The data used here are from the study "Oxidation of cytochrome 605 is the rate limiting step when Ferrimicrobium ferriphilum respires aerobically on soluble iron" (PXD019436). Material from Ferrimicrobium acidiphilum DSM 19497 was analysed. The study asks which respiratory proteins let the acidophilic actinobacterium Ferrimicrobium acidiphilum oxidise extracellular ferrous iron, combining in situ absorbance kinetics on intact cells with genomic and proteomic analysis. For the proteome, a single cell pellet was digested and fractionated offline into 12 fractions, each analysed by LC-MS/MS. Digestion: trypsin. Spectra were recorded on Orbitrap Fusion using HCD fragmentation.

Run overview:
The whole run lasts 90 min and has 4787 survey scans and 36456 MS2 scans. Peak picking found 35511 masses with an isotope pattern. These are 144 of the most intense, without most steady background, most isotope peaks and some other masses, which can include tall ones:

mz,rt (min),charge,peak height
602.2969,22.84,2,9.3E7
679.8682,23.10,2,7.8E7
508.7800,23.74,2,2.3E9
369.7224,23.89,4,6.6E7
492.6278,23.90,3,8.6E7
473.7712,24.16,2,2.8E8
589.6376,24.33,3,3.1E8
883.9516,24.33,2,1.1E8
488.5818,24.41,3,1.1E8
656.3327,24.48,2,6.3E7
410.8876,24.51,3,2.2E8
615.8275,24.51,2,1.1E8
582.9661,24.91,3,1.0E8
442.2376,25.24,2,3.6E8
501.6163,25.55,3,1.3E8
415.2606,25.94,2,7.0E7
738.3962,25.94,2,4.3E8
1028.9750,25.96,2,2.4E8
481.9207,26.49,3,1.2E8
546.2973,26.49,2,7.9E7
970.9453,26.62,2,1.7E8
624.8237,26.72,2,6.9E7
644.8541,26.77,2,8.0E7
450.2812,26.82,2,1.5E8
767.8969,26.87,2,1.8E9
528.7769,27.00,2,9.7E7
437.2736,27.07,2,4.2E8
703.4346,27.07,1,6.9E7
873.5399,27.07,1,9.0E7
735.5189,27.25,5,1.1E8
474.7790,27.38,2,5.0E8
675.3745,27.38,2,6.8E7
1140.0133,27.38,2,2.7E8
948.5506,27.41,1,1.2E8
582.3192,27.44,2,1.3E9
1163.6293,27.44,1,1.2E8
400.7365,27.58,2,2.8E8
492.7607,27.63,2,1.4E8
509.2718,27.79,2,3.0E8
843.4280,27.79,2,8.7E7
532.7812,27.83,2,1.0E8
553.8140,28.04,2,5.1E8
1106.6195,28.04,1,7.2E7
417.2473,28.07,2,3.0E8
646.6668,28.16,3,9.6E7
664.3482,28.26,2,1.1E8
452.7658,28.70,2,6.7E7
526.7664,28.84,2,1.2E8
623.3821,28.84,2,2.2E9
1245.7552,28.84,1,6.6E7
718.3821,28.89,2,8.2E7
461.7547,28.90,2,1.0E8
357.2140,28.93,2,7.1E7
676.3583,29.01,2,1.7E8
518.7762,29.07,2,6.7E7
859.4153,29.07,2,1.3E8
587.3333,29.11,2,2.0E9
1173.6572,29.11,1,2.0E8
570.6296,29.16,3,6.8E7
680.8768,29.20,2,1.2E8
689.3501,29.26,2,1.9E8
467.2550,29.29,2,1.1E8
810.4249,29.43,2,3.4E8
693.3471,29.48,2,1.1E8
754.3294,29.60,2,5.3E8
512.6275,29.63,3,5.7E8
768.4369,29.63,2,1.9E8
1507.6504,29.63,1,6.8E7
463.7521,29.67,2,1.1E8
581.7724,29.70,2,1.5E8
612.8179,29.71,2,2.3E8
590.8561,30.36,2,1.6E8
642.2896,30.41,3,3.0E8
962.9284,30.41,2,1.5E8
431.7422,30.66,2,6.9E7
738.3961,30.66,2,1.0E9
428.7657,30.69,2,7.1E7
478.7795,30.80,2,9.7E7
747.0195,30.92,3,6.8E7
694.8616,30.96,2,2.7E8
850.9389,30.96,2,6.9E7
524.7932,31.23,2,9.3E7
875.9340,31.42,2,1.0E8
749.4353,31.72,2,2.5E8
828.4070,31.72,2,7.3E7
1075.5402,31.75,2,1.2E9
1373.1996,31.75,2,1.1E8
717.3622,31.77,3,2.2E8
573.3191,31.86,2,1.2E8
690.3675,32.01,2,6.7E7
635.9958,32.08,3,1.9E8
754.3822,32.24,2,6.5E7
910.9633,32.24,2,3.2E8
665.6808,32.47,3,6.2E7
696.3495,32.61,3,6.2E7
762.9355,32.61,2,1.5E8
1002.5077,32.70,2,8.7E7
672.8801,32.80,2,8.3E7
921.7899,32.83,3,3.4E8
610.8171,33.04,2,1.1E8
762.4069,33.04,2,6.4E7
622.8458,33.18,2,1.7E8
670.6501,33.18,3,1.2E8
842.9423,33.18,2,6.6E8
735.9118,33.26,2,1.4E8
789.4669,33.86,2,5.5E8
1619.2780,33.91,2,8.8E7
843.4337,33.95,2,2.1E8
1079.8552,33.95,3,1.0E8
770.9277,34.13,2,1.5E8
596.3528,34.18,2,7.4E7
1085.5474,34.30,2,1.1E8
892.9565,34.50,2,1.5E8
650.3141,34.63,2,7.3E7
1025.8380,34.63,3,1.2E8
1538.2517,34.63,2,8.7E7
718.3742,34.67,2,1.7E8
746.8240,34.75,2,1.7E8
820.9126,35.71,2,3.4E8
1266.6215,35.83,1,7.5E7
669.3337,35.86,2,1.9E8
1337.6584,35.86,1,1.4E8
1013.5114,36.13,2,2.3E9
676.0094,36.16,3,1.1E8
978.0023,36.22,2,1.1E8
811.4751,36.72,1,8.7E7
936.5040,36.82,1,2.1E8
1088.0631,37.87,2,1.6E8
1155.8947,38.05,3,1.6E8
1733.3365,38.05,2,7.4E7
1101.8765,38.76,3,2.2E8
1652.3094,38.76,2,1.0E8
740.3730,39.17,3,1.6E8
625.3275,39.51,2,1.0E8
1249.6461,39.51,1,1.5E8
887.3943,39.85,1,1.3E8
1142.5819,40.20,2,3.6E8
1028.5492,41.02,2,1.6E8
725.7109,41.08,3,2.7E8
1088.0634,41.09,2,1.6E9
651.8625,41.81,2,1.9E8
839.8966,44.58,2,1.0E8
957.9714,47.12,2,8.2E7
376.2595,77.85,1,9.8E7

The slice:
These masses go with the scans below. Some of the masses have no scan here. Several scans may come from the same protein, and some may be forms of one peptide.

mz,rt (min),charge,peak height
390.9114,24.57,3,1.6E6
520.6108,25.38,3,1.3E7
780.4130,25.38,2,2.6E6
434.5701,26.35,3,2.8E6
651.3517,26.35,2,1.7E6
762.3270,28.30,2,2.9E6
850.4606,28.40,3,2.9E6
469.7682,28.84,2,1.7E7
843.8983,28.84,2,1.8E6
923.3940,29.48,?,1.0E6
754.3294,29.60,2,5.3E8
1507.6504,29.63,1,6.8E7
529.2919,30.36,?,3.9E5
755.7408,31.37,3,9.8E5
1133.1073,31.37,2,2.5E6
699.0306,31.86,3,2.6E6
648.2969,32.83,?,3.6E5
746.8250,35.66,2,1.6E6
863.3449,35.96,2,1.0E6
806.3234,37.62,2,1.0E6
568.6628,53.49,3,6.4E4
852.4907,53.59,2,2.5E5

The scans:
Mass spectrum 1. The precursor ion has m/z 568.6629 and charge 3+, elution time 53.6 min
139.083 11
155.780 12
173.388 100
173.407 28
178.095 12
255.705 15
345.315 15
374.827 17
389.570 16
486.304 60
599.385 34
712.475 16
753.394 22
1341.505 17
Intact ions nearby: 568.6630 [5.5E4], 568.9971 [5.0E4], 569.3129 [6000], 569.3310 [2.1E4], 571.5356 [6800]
Candidate: EFFSSPLLALLTLPR
Conf.: toss-up, 60%
Other contenders: nothing close
Protein: Anion-transporting ATPase (FEAC_18510, A0A0D8FVU0), if the peptide is right
Matched peaks: {"y4": 486.304, "y5": 599.385, "y6": 712.475}

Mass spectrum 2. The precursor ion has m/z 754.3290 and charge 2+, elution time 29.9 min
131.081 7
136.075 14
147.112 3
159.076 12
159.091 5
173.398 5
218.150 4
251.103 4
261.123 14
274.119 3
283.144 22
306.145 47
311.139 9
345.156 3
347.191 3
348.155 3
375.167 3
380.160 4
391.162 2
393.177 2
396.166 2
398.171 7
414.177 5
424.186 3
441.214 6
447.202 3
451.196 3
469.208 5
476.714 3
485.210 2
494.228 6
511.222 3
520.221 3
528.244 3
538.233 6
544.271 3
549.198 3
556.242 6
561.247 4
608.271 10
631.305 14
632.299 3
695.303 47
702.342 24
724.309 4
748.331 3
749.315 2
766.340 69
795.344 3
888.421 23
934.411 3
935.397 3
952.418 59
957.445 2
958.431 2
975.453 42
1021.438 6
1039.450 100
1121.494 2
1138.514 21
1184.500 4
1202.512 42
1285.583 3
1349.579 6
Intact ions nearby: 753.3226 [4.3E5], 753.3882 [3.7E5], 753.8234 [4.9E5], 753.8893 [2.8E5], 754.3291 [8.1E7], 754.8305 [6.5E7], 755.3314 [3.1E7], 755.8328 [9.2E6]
Candidate: SAFYSWASNM[Oxidation]EAK
Conf.: near certain, 99%
Other contenders: nothing close
Protein: cytochrome-c oxidase (ctaC2, A0A0D8FR91)
Matched peaks: {"a2": 131.081, "immonium Y": 136.075, "y1": 147.112, "b2": 159.076, "immonium W": 159.091, "y2": 218.150, "internal YS": 251.103, "internal SW": 274.119, "internal FY-28": 283.144, "b3": 306.145, "internal FY": 311.139, "internal SWA": 345.156, "y3": 347.191, "y6(2+)": 348.155, "internal FYS-18": 380.160, "internal FYS": 398.171, "a4": 441.214, "b4-18": 451.196, "b4": 469.208, "y8(2+)": 476.714, "y4": 494.228, "y9-18(2+)": 511.222, "a5": 528.244, "b5-18": 538.233, "y5-64": 544.271, "b5": 556.242, "y5": 608.271, "y6-64": 631.305, "y6": 695.303, "y7-64": 702.342, "b6-18": 724.309, "y7-18": 748.331, "y7-17": 749.315, "y7": 766.340, "b7-18": 795.344, "y8-64": 888.421, "y8-18": 934.411, "y8-17": 935.397, "y8": 952.418, "y9-64": 975.453, "y9-18": 1021.438, "y9": 1039.450, "y10-64": 1138.514, "y10-18": 1184.500, "y10": 1202.512, "y11-64": 1285.583, "y11": 1349.579}

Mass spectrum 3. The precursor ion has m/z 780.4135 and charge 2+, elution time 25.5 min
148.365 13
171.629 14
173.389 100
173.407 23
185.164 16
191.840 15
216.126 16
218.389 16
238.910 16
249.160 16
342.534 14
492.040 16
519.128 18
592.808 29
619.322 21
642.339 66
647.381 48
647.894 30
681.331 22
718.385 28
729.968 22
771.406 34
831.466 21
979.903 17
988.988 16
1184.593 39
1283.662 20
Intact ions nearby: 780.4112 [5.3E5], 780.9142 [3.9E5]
Candidate: YIVTDHLVTGTANR
Conf.: very likely, 90%
Other contenders: nothing close
Protein: ATPase family associated with various cellular activities (AAA) (FEAC_03280, A0A0D8FXS8)
Matched peaks: {"a2": 249.160, "y11(2+)": 592.808, "y6": 619.322, "y12(2+)": 642.339, "y7": 718.385, "precursor-18(2+)": 771.406, "y8": 831.466, "y11": 1184.593, "y12": 1283.662}

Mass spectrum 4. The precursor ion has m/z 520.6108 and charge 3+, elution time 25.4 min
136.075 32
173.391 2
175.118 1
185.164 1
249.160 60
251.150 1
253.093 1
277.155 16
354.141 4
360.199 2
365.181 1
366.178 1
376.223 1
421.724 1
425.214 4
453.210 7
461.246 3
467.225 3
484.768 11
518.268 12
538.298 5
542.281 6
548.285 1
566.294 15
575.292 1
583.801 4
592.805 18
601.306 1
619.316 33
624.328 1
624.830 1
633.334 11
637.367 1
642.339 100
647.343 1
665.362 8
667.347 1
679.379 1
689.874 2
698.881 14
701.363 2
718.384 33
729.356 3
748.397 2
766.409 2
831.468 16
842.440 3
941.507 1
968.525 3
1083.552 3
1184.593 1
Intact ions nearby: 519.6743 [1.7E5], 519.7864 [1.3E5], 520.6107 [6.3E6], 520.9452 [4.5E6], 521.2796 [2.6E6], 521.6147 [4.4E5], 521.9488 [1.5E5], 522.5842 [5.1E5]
Same neutral mass as scan 3, in a different charge state and at about the same time. The peaks in common include scan 3's y6, y7, y8, y11, y11(2+) and y12(2+).
Candidate: YIVTDHLVTGTANR
Conf.: near certain, 99%
Other contenders: nothing close
Protein: ATPase family associated with various cellular activities (AAA) (FEAC_03280, A0A0D8FXS8)
Matched peaks: {"immonium Y": 136.075, "y1": 175.118, "a2": 249.160, "internal HL": 251.150, "internal DH": 253.093, "b2": 277.155, "internal TDH": 354.141, "y3": 360.199, "b6(2+)": 365.181, "internal DHL": 366.178, "b3": 376.223, "b7(2+)": 421.724, "internal VTDH": 453.210, "y4": 461.246, "internal TDHL": 467.225, "y9(2+)": 484.768, "y5": 518.268, "y10(2+)": 542.281, "y11-18(2+)": 583.801, "y11(2+)": 592.805, "y6-18": 601.306, "y6": 619.316, "y12-18(2+)": 633.334, "y12(2+)": 642.339, "y13-18(2+)": 689.874, "y13(2+)": 698.881, "y7-17": 701.363, "y7": 718.384, "b6": 729.356, "y8": 831.468, "b7": 842.440, "b8": 941.507, "y9": 968.525, "y10": 1083.552, "y11": 1184.593}

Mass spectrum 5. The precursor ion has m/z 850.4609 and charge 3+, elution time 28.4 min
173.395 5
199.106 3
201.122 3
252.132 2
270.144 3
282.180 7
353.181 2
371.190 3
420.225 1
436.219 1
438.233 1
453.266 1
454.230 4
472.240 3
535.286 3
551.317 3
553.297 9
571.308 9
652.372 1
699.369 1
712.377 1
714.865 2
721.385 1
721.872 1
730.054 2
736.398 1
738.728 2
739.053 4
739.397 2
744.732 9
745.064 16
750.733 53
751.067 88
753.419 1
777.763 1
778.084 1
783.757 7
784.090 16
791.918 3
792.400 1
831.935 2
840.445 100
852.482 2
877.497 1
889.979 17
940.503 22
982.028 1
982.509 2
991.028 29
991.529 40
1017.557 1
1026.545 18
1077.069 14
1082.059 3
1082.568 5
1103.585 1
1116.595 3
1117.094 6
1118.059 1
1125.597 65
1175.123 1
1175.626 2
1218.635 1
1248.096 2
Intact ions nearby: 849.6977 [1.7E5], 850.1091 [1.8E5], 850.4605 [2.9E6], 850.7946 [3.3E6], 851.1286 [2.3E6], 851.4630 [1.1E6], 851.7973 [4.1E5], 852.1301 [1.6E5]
Candidate: LSVPTATTVPGQTSESVPIRPQQR
Conf.: very likely, 90%
Other contenders: nothing close
Protein: Alpha/beta hydrolase family protein (FEAC_21100, A0A0D8FS68)
Matched peaks: {"internal PT": 199.106, "b2": 201.122, "internal PTA-18": 252.132, "internal PTA": 270.144, "b3-18": 282.180, "internal PTAT": 371.190, "internal PTATT": 472.240, "b6-18": 551.317, "internal PTATTV": 571.308, "b7-18": 652.372, "y21(3+)": 750.733, "y21(3+) 13C": 751.067, "b8-18": 753.419, "y22(3+)": 783.757, "y22(3+) 13C": 784.090, "y14(2+)": 791.918, "y15-17(2+)": 831.935, "y15(2+)": 840.445, "b9-18": 852.482, "y7-17": 877.497, "y16(2+)": 889.979, "y17(2+)": 940.503, "y18-18(2+)": 982.028, "y18-17(2+)": 982.509, "y18(2+)": 991.028, "y18(2+) 13C": 991.529, "y19(2+)": 1026.545, "y20(2+)": 1077.069, "y21-18(2+)": 1116.595, "y21-18(2+) 13C": 1117.094, "y21(2+)": 1125.597, "y22(2+)": 1175.123, "y22(2+) 13C": 1175.626, "y23(2+)": 1218.635}

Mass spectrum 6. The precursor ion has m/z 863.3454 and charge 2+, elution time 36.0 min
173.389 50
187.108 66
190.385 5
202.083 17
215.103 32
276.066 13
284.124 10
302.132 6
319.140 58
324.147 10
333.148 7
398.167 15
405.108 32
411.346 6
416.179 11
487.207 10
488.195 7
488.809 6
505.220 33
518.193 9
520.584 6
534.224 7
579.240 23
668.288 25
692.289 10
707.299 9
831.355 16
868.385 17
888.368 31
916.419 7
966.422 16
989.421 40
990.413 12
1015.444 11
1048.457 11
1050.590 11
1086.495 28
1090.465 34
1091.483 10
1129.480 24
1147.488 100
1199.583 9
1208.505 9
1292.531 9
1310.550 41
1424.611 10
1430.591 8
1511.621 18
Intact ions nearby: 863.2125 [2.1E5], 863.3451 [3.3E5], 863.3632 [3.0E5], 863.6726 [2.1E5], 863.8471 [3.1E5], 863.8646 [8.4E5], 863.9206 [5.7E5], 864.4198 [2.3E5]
Candidate: C[Carbamidomethyl]DELC[Carbamidomethyl]GIWHGAMYN
Conf.: likely, 80%
Other contenders: nothing close
Protein: cytochrome-c oxidase (ctaC2, A0A0D8FR91), if the peptide is right
Matched peaks: {"b2": 276.066, "b3": 405.108, "b4": 518.193, "y6": 692.289, "y9": 1048.457, "y10": 1208.505, "b12": 1430.591}

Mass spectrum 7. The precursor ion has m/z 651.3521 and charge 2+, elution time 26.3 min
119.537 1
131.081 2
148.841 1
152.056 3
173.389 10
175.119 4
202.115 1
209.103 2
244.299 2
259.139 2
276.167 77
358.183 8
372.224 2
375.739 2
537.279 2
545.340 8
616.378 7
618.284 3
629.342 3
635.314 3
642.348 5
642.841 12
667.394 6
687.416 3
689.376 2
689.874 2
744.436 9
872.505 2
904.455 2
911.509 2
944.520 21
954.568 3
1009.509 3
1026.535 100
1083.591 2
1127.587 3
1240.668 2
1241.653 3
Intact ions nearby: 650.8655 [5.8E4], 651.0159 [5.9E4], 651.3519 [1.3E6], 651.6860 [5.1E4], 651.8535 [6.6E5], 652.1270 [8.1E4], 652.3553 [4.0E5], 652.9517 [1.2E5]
Candidate: NSRPVLPFDTR
Conf.: near certain, 99%
Other contenders: nothing close
Protein: Carbohydrate acetyl esterase/feruloyl esterase (axe1-6A, A0A0D8FSW6)
Matched peaks: {"y1": 175.119, "y2-17": 259.139, "y2": 276.167, "b3": 358.183, "b5-17": 537.279, "y5-17": 618.284, "y5": 635.314, "precursor-18(2+)": 642.348, "precursor-17(2+)": 642.841, "b6": 667.394, "b8": 911.509, "y8": 944.520, "b9-17": 1009.509, "b9": 1026.535, "y9-17": 1083.591, "b10": 1127.587}

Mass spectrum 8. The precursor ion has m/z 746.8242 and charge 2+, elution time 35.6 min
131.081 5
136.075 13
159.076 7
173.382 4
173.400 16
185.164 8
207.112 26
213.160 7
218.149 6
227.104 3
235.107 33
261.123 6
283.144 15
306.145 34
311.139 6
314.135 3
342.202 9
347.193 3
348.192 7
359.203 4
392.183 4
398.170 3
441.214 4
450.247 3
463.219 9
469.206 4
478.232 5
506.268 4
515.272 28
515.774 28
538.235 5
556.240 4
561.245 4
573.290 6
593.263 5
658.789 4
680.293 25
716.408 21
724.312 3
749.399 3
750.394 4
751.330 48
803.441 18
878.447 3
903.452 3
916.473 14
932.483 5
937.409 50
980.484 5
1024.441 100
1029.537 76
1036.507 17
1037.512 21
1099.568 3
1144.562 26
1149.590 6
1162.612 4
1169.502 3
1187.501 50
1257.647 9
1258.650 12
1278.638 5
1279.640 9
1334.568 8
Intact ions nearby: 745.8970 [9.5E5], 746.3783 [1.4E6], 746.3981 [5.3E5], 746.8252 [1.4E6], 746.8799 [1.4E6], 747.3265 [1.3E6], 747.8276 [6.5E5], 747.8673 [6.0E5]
Relative to scan 2, the neutral mass is about 15.01 Da lighter. Recurring here: scan 2's b2, b3, b4, b5, y2 and y3. Moved by the same mass: that scan's y5 to 593.263, y6 to 680.293, y7 to 751.330, y8 to 937.409, y9 to 1024.441.
Candidate: SAFYSWASN[Deamidated]MEAK
Conf.: near certain, 99%
Other contenders: nothing close
Protein: cytochrome-c oxidase (ctaC2, A0A0D8FR91)
Matched peaks: {"a2": 131.081, "immonium Y": 136.075, "b2": 159.076, "y2": 218.149, "internal FY-28": 283.144, "b3": 306.145, "internal FY": 311.139, "y3": 347.193, "internal FYS": 398.170, "a4": 441.214, "b4": 469.206, "y4": 478.232, "b5": 556.240, "y5": 593.263, "y11-18(2+)": 658.789, "y6": 680.293, "b6-18": 724.312, "y7": 751.330, "y8": 937.409, "y9": 1024.441, "y10-18": 1169.502, "y10": 1187.501, "y11": 1334.568}

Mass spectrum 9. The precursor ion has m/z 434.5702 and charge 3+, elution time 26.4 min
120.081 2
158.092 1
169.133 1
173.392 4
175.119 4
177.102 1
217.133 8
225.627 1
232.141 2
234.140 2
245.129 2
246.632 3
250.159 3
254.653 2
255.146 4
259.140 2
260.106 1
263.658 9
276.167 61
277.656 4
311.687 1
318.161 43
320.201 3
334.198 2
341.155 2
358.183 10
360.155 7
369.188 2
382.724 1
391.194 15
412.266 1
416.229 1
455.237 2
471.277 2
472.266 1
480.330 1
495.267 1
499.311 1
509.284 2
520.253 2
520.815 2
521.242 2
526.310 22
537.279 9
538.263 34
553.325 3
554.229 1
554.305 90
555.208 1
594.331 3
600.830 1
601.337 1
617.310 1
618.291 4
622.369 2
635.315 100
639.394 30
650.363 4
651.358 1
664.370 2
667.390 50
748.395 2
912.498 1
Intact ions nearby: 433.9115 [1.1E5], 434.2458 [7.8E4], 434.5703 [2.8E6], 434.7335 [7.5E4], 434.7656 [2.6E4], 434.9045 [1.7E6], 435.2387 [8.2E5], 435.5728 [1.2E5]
Same neutral mass as scan 7, in a different charge state and at about the same time. Shared peaks include scan 7's b3, b6, y1, y2 and y5.
Candidate: NSRPVLPFDTR
Conf.: near certain, 99%
Other contenders: nothing close
Protein: Carbohydrate acetyl esterase/feruloyl esterase (axe1-6A, A0A0D8FSW6)
Matched peaks: {"immonium F": 120.081, "y1-17": 158.092, "y1": 175.119, "internal PF-28": 217.133, "internal PF": 245.129, "y2-17": 259.140, "y2": 276.167, "b5(2+)": 277.656, "y5(2+)": 318.161, "b6(2+)": 334.198, "b3-17": 341.155, "b3": 358.183, "internal PFD": 360.155, "b7(2+)": 382.724, "y3": 391.194, "b4": 455.237, "y4-18": 520.253, "a5": 526.310, "b5-17": 537.279, "y4": 538.263, "b5": 554.305, "y10(2+)": 594.331, "y5-18": 617.310, "y5-17": 618.291, "y5": 635.315, "a6": 639.394, "b6-17": 650.363, "b6": 667.390, "y6": 748.395}

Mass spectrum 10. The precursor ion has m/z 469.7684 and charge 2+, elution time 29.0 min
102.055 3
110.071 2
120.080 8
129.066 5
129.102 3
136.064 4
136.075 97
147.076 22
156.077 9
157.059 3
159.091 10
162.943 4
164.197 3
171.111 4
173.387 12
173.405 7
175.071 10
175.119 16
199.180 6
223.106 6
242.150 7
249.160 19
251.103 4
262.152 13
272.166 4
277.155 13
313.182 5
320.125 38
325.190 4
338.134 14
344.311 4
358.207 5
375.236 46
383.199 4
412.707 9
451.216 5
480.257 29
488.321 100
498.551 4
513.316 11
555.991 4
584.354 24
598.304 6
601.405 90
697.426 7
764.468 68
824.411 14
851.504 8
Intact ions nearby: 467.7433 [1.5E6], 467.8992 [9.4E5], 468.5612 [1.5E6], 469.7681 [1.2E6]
Candidate: SSYLILSR
Conf.: near certain, 99%
Other contenders: nothing close
Protein: Shikimate kinase (aroK2, A0A0D8FVB8)
Matched peaks: {"immonium Y": 136.075, "a2": 147.076, "b2-18": 157.059, "b2": 175.071, "y1": 175.119, "internal SY-28": 223.106, "internal YL-28": 249.160, "internal SY": 251.103, "y2": 262.152, "internal YL": 277.155, "b3-18": 320.125, "b3": 338.134, "y3-17": 358.207, "y3": 375.236, "b4": 451.216, "y4": 488.321, "y5": 601.405, "y6": 764.468, "y7": 851.504}

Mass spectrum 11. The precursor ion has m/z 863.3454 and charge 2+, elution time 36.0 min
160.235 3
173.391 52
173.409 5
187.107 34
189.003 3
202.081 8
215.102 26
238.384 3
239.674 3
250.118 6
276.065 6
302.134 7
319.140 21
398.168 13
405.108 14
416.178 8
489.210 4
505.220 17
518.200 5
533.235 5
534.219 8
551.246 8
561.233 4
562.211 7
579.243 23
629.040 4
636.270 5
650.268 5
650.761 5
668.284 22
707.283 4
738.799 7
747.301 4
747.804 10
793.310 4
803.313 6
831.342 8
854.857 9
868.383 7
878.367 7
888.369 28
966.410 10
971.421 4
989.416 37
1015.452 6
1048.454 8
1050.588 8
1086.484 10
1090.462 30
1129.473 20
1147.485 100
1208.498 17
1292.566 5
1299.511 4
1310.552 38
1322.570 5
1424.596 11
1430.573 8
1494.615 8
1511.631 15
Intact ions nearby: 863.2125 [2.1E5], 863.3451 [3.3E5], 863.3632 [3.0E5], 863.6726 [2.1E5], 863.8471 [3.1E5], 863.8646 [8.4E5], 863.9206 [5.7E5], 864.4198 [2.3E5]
Candidate: C[Carbamidomethyl]DELC[Carbamidomethyl]GIWHGAMYN
Conf.: very likely, 85%
Other contenders: nothing close
Protein: cytochrome-c oxidase (ctaC2, A0A0D8FR91)
Matched peaks: {"b2": 276.065, "b3": 405.108, "b4": 518.200, "b11(2+)": 650.268, "y7": 878.367, "y9": 1048.454, "y10": 1208.498, "b11": 1299.511, "b12": 1430.573}

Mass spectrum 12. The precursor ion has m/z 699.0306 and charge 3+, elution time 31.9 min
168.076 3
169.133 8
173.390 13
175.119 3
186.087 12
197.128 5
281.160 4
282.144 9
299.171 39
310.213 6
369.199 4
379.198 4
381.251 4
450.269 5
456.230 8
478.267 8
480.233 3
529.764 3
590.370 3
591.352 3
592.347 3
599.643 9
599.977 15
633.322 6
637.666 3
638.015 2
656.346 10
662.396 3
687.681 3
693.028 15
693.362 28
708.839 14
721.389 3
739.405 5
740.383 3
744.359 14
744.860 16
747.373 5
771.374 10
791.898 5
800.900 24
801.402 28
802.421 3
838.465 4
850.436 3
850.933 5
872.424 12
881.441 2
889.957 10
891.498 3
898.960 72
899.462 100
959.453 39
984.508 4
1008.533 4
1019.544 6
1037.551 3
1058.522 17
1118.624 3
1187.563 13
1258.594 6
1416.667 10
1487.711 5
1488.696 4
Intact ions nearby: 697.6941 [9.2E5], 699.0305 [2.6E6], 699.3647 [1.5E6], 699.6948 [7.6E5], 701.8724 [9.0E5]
Candidate: QGLPVLAGTAEVSTDSLSGHR
Conf.: near certain, 99%
Other contenders: nothing close
Protein: Transketolase (tkt1, A0A0D8FXP6)
Matched peaks: {"b2-18": 168.076, "internal PV-28": 169.133, "y1": 175.119, "b2": 186.087, "internal PV": 197.128, "b3-18": 281.160, "b3-17": 282.144, "b3": 299.171, "internal LPV": 310.213, "y3": 369.199, "b4-17": 379.198, "internal PVLA": 381.251, "y4": 456.230, "b5-17": 478.267, "y9(2+)": 480.233, "y10(2+)": 529.764, "b6-18": 590.370, "b6-17": 591.352, "y18(3+)": 599.643, "y18(3+) 13C": 599.977, "y6": 656.346, "precursor-18(3+)": 693.028, "precursor-18(3+) 13C": 693.362, "y14(2+)": 708.839, "y15(2+)": 744.359, "y15(2+) 13C": 744.860, "y7": 771.374, "y16-18(2+)": 791.898, "y16(2+)": 800.900, "y16(2+) 13C": 801.402, "y17(2+)": 850.436, "y17(2+) 13C": 850.933, "y8": 872.424, "y18-18(2+)": 889.957, "b10-17": 891.498, "y18(2+)": 898.960, "y18(2+) 13C": 899.462, "y9": 959.453, "b11-18": 1019.544, "y10": 1058.522, "b12-18": 1118.624, "y11": 1187.563, "y12": 1258.594, "y14": 1416.667, "y15": 1487.711}

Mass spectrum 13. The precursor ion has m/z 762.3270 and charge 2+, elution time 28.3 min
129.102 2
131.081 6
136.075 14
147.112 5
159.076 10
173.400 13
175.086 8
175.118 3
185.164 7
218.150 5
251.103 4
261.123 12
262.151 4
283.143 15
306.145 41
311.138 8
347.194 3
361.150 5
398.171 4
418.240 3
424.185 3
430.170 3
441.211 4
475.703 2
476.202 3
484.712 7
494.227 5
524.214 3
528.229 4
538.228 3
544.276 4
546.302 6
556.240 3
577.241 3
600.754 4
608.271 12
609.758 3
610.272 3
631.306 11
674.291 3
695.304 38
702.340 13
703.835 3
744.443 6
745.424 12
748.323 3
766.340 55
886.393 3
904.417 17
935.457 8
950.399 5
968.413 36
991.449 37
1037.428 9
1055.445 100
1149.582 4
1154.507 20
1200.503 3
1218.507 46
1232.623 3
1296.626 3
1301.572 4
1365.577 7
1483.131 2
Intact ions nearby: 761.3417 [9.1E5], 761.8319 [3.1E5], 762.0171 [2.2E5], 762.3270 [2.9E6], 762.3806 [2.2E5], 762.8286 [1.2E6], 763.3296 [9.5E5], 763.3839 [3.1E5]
Against scan 2, the neutral mass is about 16.00 Da heavier. Shared peaks include scan 2's b5, y1, y2, y3, y4, y5, y6 and y7. Moved by the same mass, divided by the ion's charge: that scan's y8 to 968.413, y8(2+) to 484.712, y9 to 1055.445, y10 to 1218.507, y11 to 1365.577.
Candidate: SAFYSW[Oxidation]ASNM[Oxidation]EAK
Conf.: very likely, 90%
Other contenders: nothing close
Protein: cytochrome-c oxidase (ctaC2, A0A0D8FR91)
Matched peaks: {"y1-18": 129.102, "a2": 131.081, "immonium Y": 136.075, "y1": 147.112, "b2": 159.076, "y2": 218.150, "internal YS": 251.103, "internal FY-28": 283.143, "b3": 306.145, "internal FY": 311.138, "y3": 347.194, "internal SW[Oxidation]A": 361.150, "internal FYS": 398.171, "y8-18(2+)": 475.703, "y8-17(2+)": 476.202, "y8(2+)": 484.712, "y4": 494.227, "internal YSW[Oxidation]A": 524.214, "y9(2+)": 528.229, "b5-18": 538.228, "y5-64": 544.276, "b5": 556.240, "y10-18(2+)": 600.754, "y5": 608.271, "y10(2+)": 609.758, "y6-64": 631.306, "y11-18(2+)": 674.291, "y6": 695.304, "y7-64": 702.340, "y7-18": 748.323, "y7": 766.340, "y8-64": 904.417, "y8-18": 950.399, "y8": 968.413, "y9-64": 991.449, "y9-18": 1037.428, "y9": 1055.445, "y10-64": 1154.507, "y10-18": 1200.503, "y10": 1218.507, "y11-64": 1301.572, "y11": 1365.577}

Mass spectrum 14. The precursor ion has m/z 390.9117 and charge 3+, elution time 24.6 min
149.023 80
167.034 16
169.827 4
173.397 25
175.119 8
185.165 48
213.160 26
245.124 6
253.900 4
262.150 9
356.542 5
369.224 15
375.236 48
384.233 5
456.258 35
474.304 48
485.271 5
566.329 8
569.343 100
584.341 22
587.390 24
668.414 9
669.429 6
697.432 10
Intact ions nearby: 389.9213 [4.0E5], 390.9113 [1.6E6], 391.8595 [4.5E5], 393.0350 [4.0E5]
Candidate: TKGPTVLVLSR
Conf.: near certain, 99%
Other contenders: nothing close
Protein: Transketolase (tkt1, A0A0D8FXP6)
Matched peaks: {"y1": 175.119, "y2-17": 245.124, "y2": 262.150, "y3": 375.236, "y4": 474.304, "b5": 485.271, "b6-18": 566.329, "b6": 584.341, "y5": 587.390, "y6-17": 669.429, "b7": 697.432}

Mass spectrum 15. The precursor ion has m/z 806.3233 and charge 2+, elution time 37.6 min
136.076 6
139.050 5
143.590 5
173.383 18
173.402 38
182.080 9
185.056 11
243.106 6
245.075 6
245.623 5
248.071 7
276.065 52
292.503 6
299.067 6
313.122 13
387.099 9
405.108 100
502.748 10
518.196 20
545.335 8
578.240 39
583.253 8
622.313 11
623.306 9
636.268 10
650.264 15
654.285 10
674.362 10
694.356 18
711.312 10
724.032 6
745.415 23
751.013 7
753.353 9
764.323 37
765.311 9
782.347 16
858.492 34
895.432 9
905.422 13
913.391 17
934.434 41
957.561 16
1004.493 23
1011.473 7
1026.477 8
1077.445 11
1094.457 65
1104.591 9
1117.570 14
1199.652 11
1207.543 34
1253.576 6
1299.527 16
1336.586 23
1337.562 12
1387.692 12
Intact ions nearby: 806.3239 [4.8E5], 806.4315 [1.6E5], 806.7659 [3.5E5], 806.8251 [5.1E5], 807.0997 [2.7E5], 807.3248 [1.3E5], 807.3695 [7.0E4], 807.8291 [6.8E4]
Compared with scan 11, the neutral mass is about 114.04 Da lighter. Shared peaks include that scan's b2, b3, b4, b11 and b11(2+). Moved by the same mass: that scan's y7 to 764.323 (y6 here), y10 to 1094.457 (y9 here).
Candidate: C[Carbamidomethyl]DELC[Carbamidomethyl]GIWHGAMY
Conf.: near certain, 99%
Other contenders: nothing close
Protein: cytochrome-c oxidase (ctaC2, A0A0D8FR91)
Matched peaks: {"immonium Y": 136.076, "y1": 182.080, "internal DE": 245.075, "a2": 248.071, "b2": 276.065, "y2": 313.122, "b3-18": 387.099, "b3": 405.108, "b4": 518.196, "y5": 578.240, "b11(2+)": 650.264, "y6": 764.323, "y8": 934.434, "y9": 1094.457, "y10": 1207.543, "b11": 1299.527, "y11": 1336.586}

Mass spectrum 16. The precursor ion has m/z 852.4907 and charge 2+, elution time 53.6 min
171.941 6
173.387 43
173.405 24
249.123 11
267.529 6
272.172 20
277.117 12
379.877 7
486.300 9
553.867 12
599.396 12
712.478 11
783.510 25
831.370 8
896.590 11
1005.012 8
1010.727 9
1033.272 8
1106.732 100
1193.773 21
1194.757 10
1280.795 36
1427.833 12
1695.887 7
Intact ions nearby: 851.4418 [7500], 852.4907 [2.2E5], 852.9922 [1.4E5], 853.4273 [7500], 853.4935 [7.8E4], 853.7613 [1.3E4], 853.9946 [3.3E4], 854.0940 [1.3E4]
Candidate: EFFSSPLLALLTLPR
Conf.: near certain, 99%
Other contenders: nothing close
Protein: Anion-transporting ATPase (FEAC_18510, A0A0D8FVU0)
Matched peaks: {"a2": 249.123, "y2": 272.172, "b2": 277.117, "y4": 486.300, "y10(2+)": 553.867, "y5": 599.396, "y6": 712.478, "y7": 783.510, "y8": 896.590, "y10": 1106.732, "y11": 1193.773, "y12": 1280.795}

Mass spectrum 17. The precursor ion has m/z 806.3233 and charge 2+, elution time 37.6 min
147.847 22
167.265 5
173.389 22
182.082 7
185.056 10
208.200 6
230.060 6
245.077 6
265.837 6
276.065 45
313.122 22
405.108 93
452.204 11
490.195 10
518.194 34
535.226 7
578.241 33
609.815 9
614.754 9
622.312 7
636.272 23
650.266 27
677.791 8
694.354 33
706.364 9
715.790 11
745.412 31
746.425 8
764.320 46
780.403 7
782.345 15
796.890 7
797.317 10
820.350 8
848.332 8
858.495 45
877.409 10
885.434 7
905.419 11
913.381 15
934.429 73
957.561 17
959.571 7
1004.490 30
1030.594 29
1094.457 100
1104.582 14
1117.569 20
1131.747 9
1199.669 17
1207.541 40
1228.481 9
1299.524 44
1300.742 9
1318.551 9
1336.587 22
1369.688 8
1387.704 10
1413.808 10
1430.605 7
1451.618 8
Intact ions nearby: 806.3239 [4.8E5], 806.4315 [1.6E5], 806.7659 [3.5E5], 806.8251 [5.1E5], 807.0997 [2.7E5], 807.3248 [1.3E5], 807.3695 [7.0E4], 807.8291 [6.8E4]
The same precursor as scan 15 and at about the same time. The peaks in common include that scan's y1, y2, y5, y6, y8, y9, y10 and y11.
Candidate: C[Carbamidomethyl]DELC[Carbamidomethyl]GIWHGAMY
Conf.: near certain, 99%
Other contenders: nothing close
Protein: cytochrome-c oxidase (ctaC2, A0A0D8FR91)
Matched peaks: {"y1": 182.082, "internal DE": 245.077, "b2": 276.065, "y2": 313.122, "b3": 405.108, "internal WHGA": 452.204, "a4": 490.195, "b4": 518.194, "y5": 578.241, "b10(2+)": 614.754, "b11(2+)": 650.266, "b12(2+)": 715.790, "y6": 764.320, "precursor-18(2+)": 797.317, "b7": 848.332, "y7": 877.409, "y8": 934.429, "y9": 1094.457, "y10": 1207.541, "b10": 1228.481, "b11": 1299.524, "y11": 1336.587, "y12": 1451.618}

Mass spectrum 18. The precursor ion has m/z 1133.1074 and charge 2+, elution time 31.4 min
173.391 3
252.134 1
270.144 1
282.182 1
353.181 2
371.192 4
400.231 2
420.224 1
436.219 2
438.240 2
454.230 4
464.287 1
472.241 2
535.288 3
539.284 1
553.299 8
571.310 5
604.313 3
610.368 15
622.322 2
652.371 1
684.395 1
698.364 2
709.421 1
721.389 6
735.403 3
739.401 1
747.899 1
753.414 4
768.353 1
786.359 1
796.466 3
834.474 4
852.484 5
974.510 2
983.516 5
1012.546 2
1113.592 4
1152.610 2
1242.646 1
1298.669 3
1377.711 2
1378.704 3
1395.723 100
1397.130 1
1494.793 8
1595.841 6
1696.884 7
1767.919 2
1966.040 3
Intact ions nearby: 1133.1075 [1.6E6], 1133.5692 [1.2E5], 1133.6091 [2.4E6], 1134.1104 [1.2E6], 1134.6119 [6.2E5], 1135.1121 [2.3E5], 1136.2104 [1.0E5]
Relative to scan 5, the neutral mass is about 284.16 Da lighter. Shifted by that mass, divided by the ion's charge: scan 5's y15(2+) to 698.364 (y13(2+) here), y16(2+) to 747.899 (y14(2+) here), y21(2+) to 983.516 (y19(2+) here).
Candidate: LSVPTATTVPGQTSESVPIRPQ
Conf.: near certain, 99%
Other contenders: nothing close
Protein: Alpha/beta hydrolase family protein (FEAC_21100, A0A0D8FS68)
Matched peaks: {"internal PTA-18": 252.134, "internal PTA": 270.144, "b3-18": 282.182, "internal PTAT": 371.192, "y3": 400.231, "internal PTATT": 472.241, "internal PTATTV": 571.310, "y5": 610.368, "b7-18": 652.371, "y13(2+)": 698.364, "y14(2+)": 747.899, "b8-18": 753.414, "y7": 796.466, "b9-18": 852.484, "y19-18(2+)": 974.510, "y19(2+)": 983.516, "y9": 1012.546, "y10": 1113.592, "y12": 1298.669, "y13-18": 1377.711, "y13-17": 1378.704, "y13": 1395.723, "y14": 1494.793, "y15": 1595.841, "y16": 1696.884, "y17": 1767.919, "y19": 1966.040}

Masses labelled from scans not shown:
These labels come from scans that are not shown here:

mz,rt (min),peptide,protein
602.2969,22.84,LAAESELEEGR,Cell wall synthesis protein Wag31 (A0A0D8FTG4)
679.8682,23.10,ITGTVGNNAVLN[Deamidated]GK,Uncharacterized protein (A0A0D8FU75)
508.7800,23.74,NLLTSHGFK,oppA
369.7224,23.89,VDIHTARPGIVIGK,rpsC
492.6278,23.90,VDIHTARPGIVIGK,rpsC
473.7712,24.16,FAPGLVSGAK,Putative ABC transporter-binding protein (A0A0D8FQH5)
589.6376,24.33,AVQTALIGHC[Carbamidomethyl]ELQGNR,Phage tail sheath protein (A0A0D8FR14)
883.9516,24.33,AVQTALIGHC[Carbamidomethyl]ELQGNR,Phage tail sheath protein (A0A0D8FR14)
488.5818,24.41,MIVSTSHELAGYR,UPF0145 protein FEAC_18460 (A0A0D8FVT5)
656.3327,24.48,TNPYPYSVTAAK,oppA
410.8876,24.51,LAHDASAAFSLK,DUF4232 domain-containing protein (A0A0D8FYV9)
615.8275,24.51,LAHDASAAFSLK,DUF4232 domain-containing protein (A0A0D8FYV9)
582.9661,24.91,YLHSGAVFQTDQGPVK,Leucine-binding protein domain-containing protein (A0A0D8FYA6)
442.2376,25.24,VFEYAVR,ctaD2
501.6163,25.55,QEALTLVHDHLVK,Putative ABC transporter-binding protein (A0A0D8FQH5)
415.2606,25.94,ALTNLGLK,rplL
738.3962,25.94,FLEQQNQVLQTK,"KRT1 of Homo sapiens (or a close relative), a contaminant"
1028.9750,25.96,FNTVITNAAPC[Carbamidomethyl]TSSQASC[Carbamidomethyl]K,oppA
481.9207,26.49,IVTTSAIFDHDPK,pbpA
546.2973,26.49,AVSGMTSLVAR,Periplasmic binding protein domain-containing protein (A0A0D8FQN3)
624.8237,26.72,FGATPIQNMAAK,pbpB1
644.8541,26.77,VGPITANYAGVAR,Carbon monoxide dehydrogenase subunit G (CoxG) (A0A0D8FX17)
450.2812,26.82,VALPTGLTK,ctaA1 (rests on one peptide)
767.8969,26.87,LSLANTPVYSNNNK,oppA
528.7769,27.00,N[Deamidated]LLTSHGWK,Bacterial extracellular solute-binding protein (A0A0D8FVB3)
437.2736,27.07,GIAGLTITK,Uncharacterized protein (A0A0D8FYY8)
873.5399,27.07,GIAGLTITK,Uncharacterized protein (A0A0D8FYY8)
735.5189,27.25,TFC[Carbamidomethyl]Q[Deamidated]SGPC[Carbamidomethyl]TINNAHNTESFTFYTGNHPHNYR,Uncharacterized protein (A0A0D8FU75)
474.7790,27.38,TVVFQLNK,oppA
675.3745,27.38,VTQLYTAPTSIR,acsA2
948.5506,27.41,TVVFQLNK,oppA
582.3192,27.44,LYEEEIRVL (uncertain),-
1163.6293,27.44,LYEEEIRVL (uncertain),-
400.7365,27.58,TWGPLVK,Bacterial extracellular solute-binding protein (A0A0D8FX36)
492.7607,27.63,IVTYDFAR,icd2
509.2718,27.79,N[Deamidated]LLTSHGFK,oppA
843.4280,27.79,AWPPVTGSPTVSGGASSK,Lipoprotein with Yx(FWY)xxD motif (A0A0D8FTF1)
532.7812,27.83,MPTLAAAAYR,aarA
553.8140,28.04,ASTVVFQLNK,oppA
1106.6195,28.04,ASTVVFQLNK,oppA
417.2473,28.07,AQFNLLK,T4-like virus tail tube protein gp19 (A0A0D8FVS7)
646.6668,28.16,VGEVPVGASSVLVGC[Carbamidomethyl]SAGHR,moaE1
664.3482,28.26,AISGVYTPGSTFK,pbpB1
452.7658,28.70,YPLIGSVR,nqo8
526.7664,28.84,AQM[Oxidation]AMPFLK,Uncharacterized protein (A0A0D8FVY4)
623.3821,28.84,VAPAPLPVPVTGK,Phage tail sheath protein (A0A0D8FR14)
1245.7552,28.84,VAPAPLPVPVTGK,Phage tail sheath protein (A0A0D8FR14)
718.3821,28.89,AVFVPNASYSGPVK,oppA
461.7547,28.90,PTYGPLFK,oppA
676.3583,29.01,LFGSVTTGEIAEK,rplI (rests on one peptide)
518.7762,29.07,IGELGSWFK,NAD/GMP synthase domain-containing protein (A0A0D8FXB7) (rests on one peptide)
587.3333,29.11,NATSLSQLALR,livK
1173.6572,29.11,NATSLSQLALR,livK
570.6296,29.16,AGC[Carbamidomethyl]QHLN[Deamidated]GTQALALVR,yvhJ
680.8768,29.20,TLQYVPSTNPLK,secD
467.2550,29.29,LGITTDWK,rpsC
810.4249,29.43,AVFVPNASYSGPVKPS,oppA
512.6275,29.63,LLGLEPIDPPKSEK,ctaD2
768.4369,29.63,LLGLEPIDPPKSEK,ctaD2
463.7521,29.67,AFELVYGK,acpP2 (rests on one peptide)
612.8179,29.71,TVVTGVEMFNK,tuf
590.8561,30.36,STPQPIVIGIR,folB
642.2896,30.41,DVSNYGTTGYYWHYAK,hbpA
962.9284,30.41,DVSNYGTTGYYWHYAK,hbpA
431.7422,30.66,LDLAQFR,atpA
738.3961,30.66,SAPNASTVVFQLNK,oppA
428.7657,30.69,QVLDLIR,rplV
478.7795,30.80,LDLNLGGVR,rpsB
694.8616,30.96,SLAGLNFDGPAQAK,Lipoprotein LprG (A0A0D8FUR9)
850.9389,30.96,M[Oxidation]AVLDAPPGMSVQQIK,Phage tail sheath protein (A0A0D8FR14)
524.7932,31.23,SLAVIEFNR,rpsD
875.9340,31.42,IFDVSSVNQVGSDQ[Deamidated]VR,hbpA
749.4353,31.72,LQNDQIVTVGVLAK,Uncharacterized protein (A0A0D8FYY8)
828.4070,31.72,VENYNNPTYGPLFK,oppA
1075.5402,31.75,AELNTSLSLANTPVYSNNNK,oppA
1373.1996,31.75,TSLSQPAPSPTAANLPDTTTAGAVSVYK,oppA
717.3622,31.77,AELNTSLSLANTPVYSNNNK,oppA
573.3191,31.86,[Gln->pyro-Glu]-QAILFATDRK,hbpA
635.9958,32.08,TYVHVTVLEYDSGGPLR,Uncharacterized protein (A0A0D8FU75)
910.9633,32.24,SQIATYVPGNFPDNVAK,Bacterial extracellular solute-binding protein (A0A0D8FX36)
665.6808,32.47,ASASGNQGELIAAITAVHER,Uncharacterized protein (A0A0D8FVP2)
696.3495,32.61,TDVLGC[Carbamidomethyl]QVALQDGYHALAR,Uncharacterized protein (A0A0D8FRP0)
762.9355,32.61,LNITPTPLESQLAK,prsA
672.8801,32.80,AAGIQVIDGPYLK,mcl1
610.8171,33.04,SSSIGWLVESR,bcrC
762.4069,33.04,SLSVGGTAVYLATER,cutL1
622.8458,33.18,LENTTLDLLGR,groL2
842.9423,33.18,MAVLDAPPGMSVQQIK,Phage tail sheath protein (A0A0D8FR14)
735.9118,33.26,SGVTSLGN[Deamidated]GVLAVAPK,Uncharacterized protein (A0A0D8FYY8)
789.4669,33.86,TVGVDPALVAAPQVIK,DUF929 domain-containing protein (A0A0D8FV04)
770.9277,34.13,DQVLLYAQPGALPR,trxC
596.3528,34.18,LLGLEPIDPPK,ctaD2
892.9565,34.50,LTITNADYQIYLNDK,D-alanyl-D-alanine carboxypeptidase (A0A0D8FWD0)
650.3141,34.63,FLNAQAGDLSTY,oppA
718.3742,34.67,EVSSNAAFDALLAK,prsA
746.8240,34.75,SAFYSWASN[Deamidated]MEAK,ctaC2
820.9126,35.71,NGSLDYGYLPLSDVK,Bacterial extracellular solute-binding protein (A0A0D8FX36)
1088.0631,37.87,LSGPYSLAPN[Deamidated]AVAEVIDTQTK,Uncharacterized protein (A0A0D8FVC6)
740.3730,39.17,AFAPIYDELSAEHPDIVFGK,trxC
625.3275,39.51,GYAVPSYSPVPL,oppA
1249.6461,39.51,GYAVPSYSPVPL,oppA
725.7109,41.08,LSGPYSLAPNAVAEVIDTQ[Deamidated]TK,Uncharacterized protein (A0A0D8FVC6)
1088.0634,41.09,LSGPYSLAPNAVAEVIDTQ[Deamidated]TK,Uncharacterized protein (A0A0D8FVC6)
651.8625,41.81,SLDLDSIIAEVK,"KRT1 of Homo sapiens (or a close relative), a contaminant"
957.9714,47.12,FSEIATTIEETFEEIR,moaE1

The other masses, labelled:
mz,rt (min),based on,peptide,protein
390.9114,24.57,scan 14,TKGPTVLVLSR,tkt1
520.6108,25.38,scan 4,YIVTDHLVTGTANR,ATPase family associated with various cellular activities (AAA) (A0A0D8FXS8)
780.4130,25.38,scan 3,YIVTDHLVTGTANR,ATPase family associated with various cellular activities (AAA) (A0A0D8FXS8)
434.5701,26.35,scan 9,NSRPVLPFDTR,axe1-6A
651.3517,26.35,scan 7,NSRPVLPFDTR,axe1-6A
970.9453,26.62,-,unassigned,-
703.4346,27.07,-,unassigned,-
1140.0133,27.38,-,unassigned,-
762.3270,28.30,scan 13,SAFYSW[Oxidation]ASNM[Oxidation]EAK,ctaC2
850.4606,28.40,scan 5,LSVPTATTVPGQTSESVPIRPQQR,Alpha/beta hydrolase family protein (A0A0D8FS68)
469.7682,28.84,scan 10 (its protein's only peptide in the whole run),SSYLILSR,aroK2 (rests on one peptide)
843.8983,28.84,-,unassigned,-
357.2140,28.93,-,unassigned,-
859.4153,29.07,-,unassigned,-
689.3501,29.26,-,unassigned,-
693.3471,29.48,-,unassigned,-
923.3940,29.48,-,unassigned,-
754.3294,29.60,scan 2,SAFYSWASNM[Oxidation]EAK,ctaC2
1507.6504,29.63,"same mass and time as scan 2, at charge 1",SAFYSWASNM[Oxidation]EAK,ctaC2
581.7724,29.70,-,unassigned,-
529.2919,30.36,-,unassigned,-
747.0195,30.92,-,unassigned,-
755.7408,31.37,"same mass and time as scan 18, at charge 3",LSVPTATTVPGQTSESVPIRPQ,Alpha/beta hydrolase family protein (A0A0D8FS68)
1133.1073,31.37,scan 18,LSVPTATTVPGQTSESVPIRPQ,Alpha/beta hydrolase family protein (A0A0D8FS68)
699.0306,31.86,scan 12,QGLPVLAGTAEVSTDSLSGHR,tkt1
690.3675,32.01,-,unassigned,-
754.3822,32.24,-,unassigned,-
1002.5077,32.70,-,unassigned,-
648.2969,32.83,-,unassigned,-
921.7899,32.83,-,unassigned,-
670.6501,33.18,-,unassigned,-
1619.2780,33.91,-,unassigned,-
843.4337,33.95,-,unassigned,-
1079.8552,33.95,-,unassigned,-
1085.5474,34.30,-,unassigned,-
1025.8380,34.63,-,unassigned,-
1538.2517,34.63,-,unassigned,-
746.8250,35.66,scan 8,SAFYSWASN[Deamidated]MEAK,ctaC2
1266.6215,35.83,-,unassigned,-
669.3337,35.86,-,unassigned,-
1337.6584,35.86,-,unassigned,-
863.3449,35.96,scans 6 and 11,C[Carbamidomethyl]DELC[Carbamidomethyl]GIWHGAMYN,ctaC2
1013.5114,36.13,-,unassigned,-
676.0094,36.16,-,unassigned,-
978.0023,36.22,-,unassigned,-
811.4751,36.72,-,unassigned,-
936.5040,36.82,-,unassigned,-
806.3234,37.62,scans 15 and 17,C[Carbamidomethyl]DELC[Carbamidomethyl]GIWHGAMY,ctaC2
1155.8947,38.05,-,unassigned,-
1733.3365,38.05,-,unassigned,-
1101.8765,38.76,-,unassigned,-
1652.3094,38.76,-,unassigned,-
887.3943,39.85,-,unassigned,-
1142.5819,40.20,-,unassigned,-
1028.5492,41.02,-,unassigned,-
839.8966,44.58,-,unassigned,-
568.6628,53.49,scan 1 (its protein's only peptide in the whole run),EFFSSPLLALLTLPR (uncertain),"Anion-transporting ATPase (A0A0D8FVU0), if the peptide is right (rests on one peptide)"
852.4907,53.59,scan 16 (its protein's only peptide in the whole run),EFFSSPLLALLTLPR,Anion-transporting ATPase (A0A0D8FVU0) (rests on one peptide)
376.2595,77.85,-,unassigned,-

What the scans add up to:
- Scans 2, 8, 11, 13, 15 and 17: 3 peptides of cytochrome-c oxidase (ctaC2, A0A0D8FR91). These scans cover residues 233-246 and 254-266 of its 305 residues. Scan 6 may belong here too.
- Scans 5 and 18: 2 peptides of Alpha/beta hydrolase family protein (FEAC_21100, A0A0D8FS68). These scans cover residues 39-62 of its 367 residues.
- Scans 12 and 14: 2 peptides of Transketolase (tkt1, A0A0D8FXP6). These scans cover residues 514-545 of its 661 residues.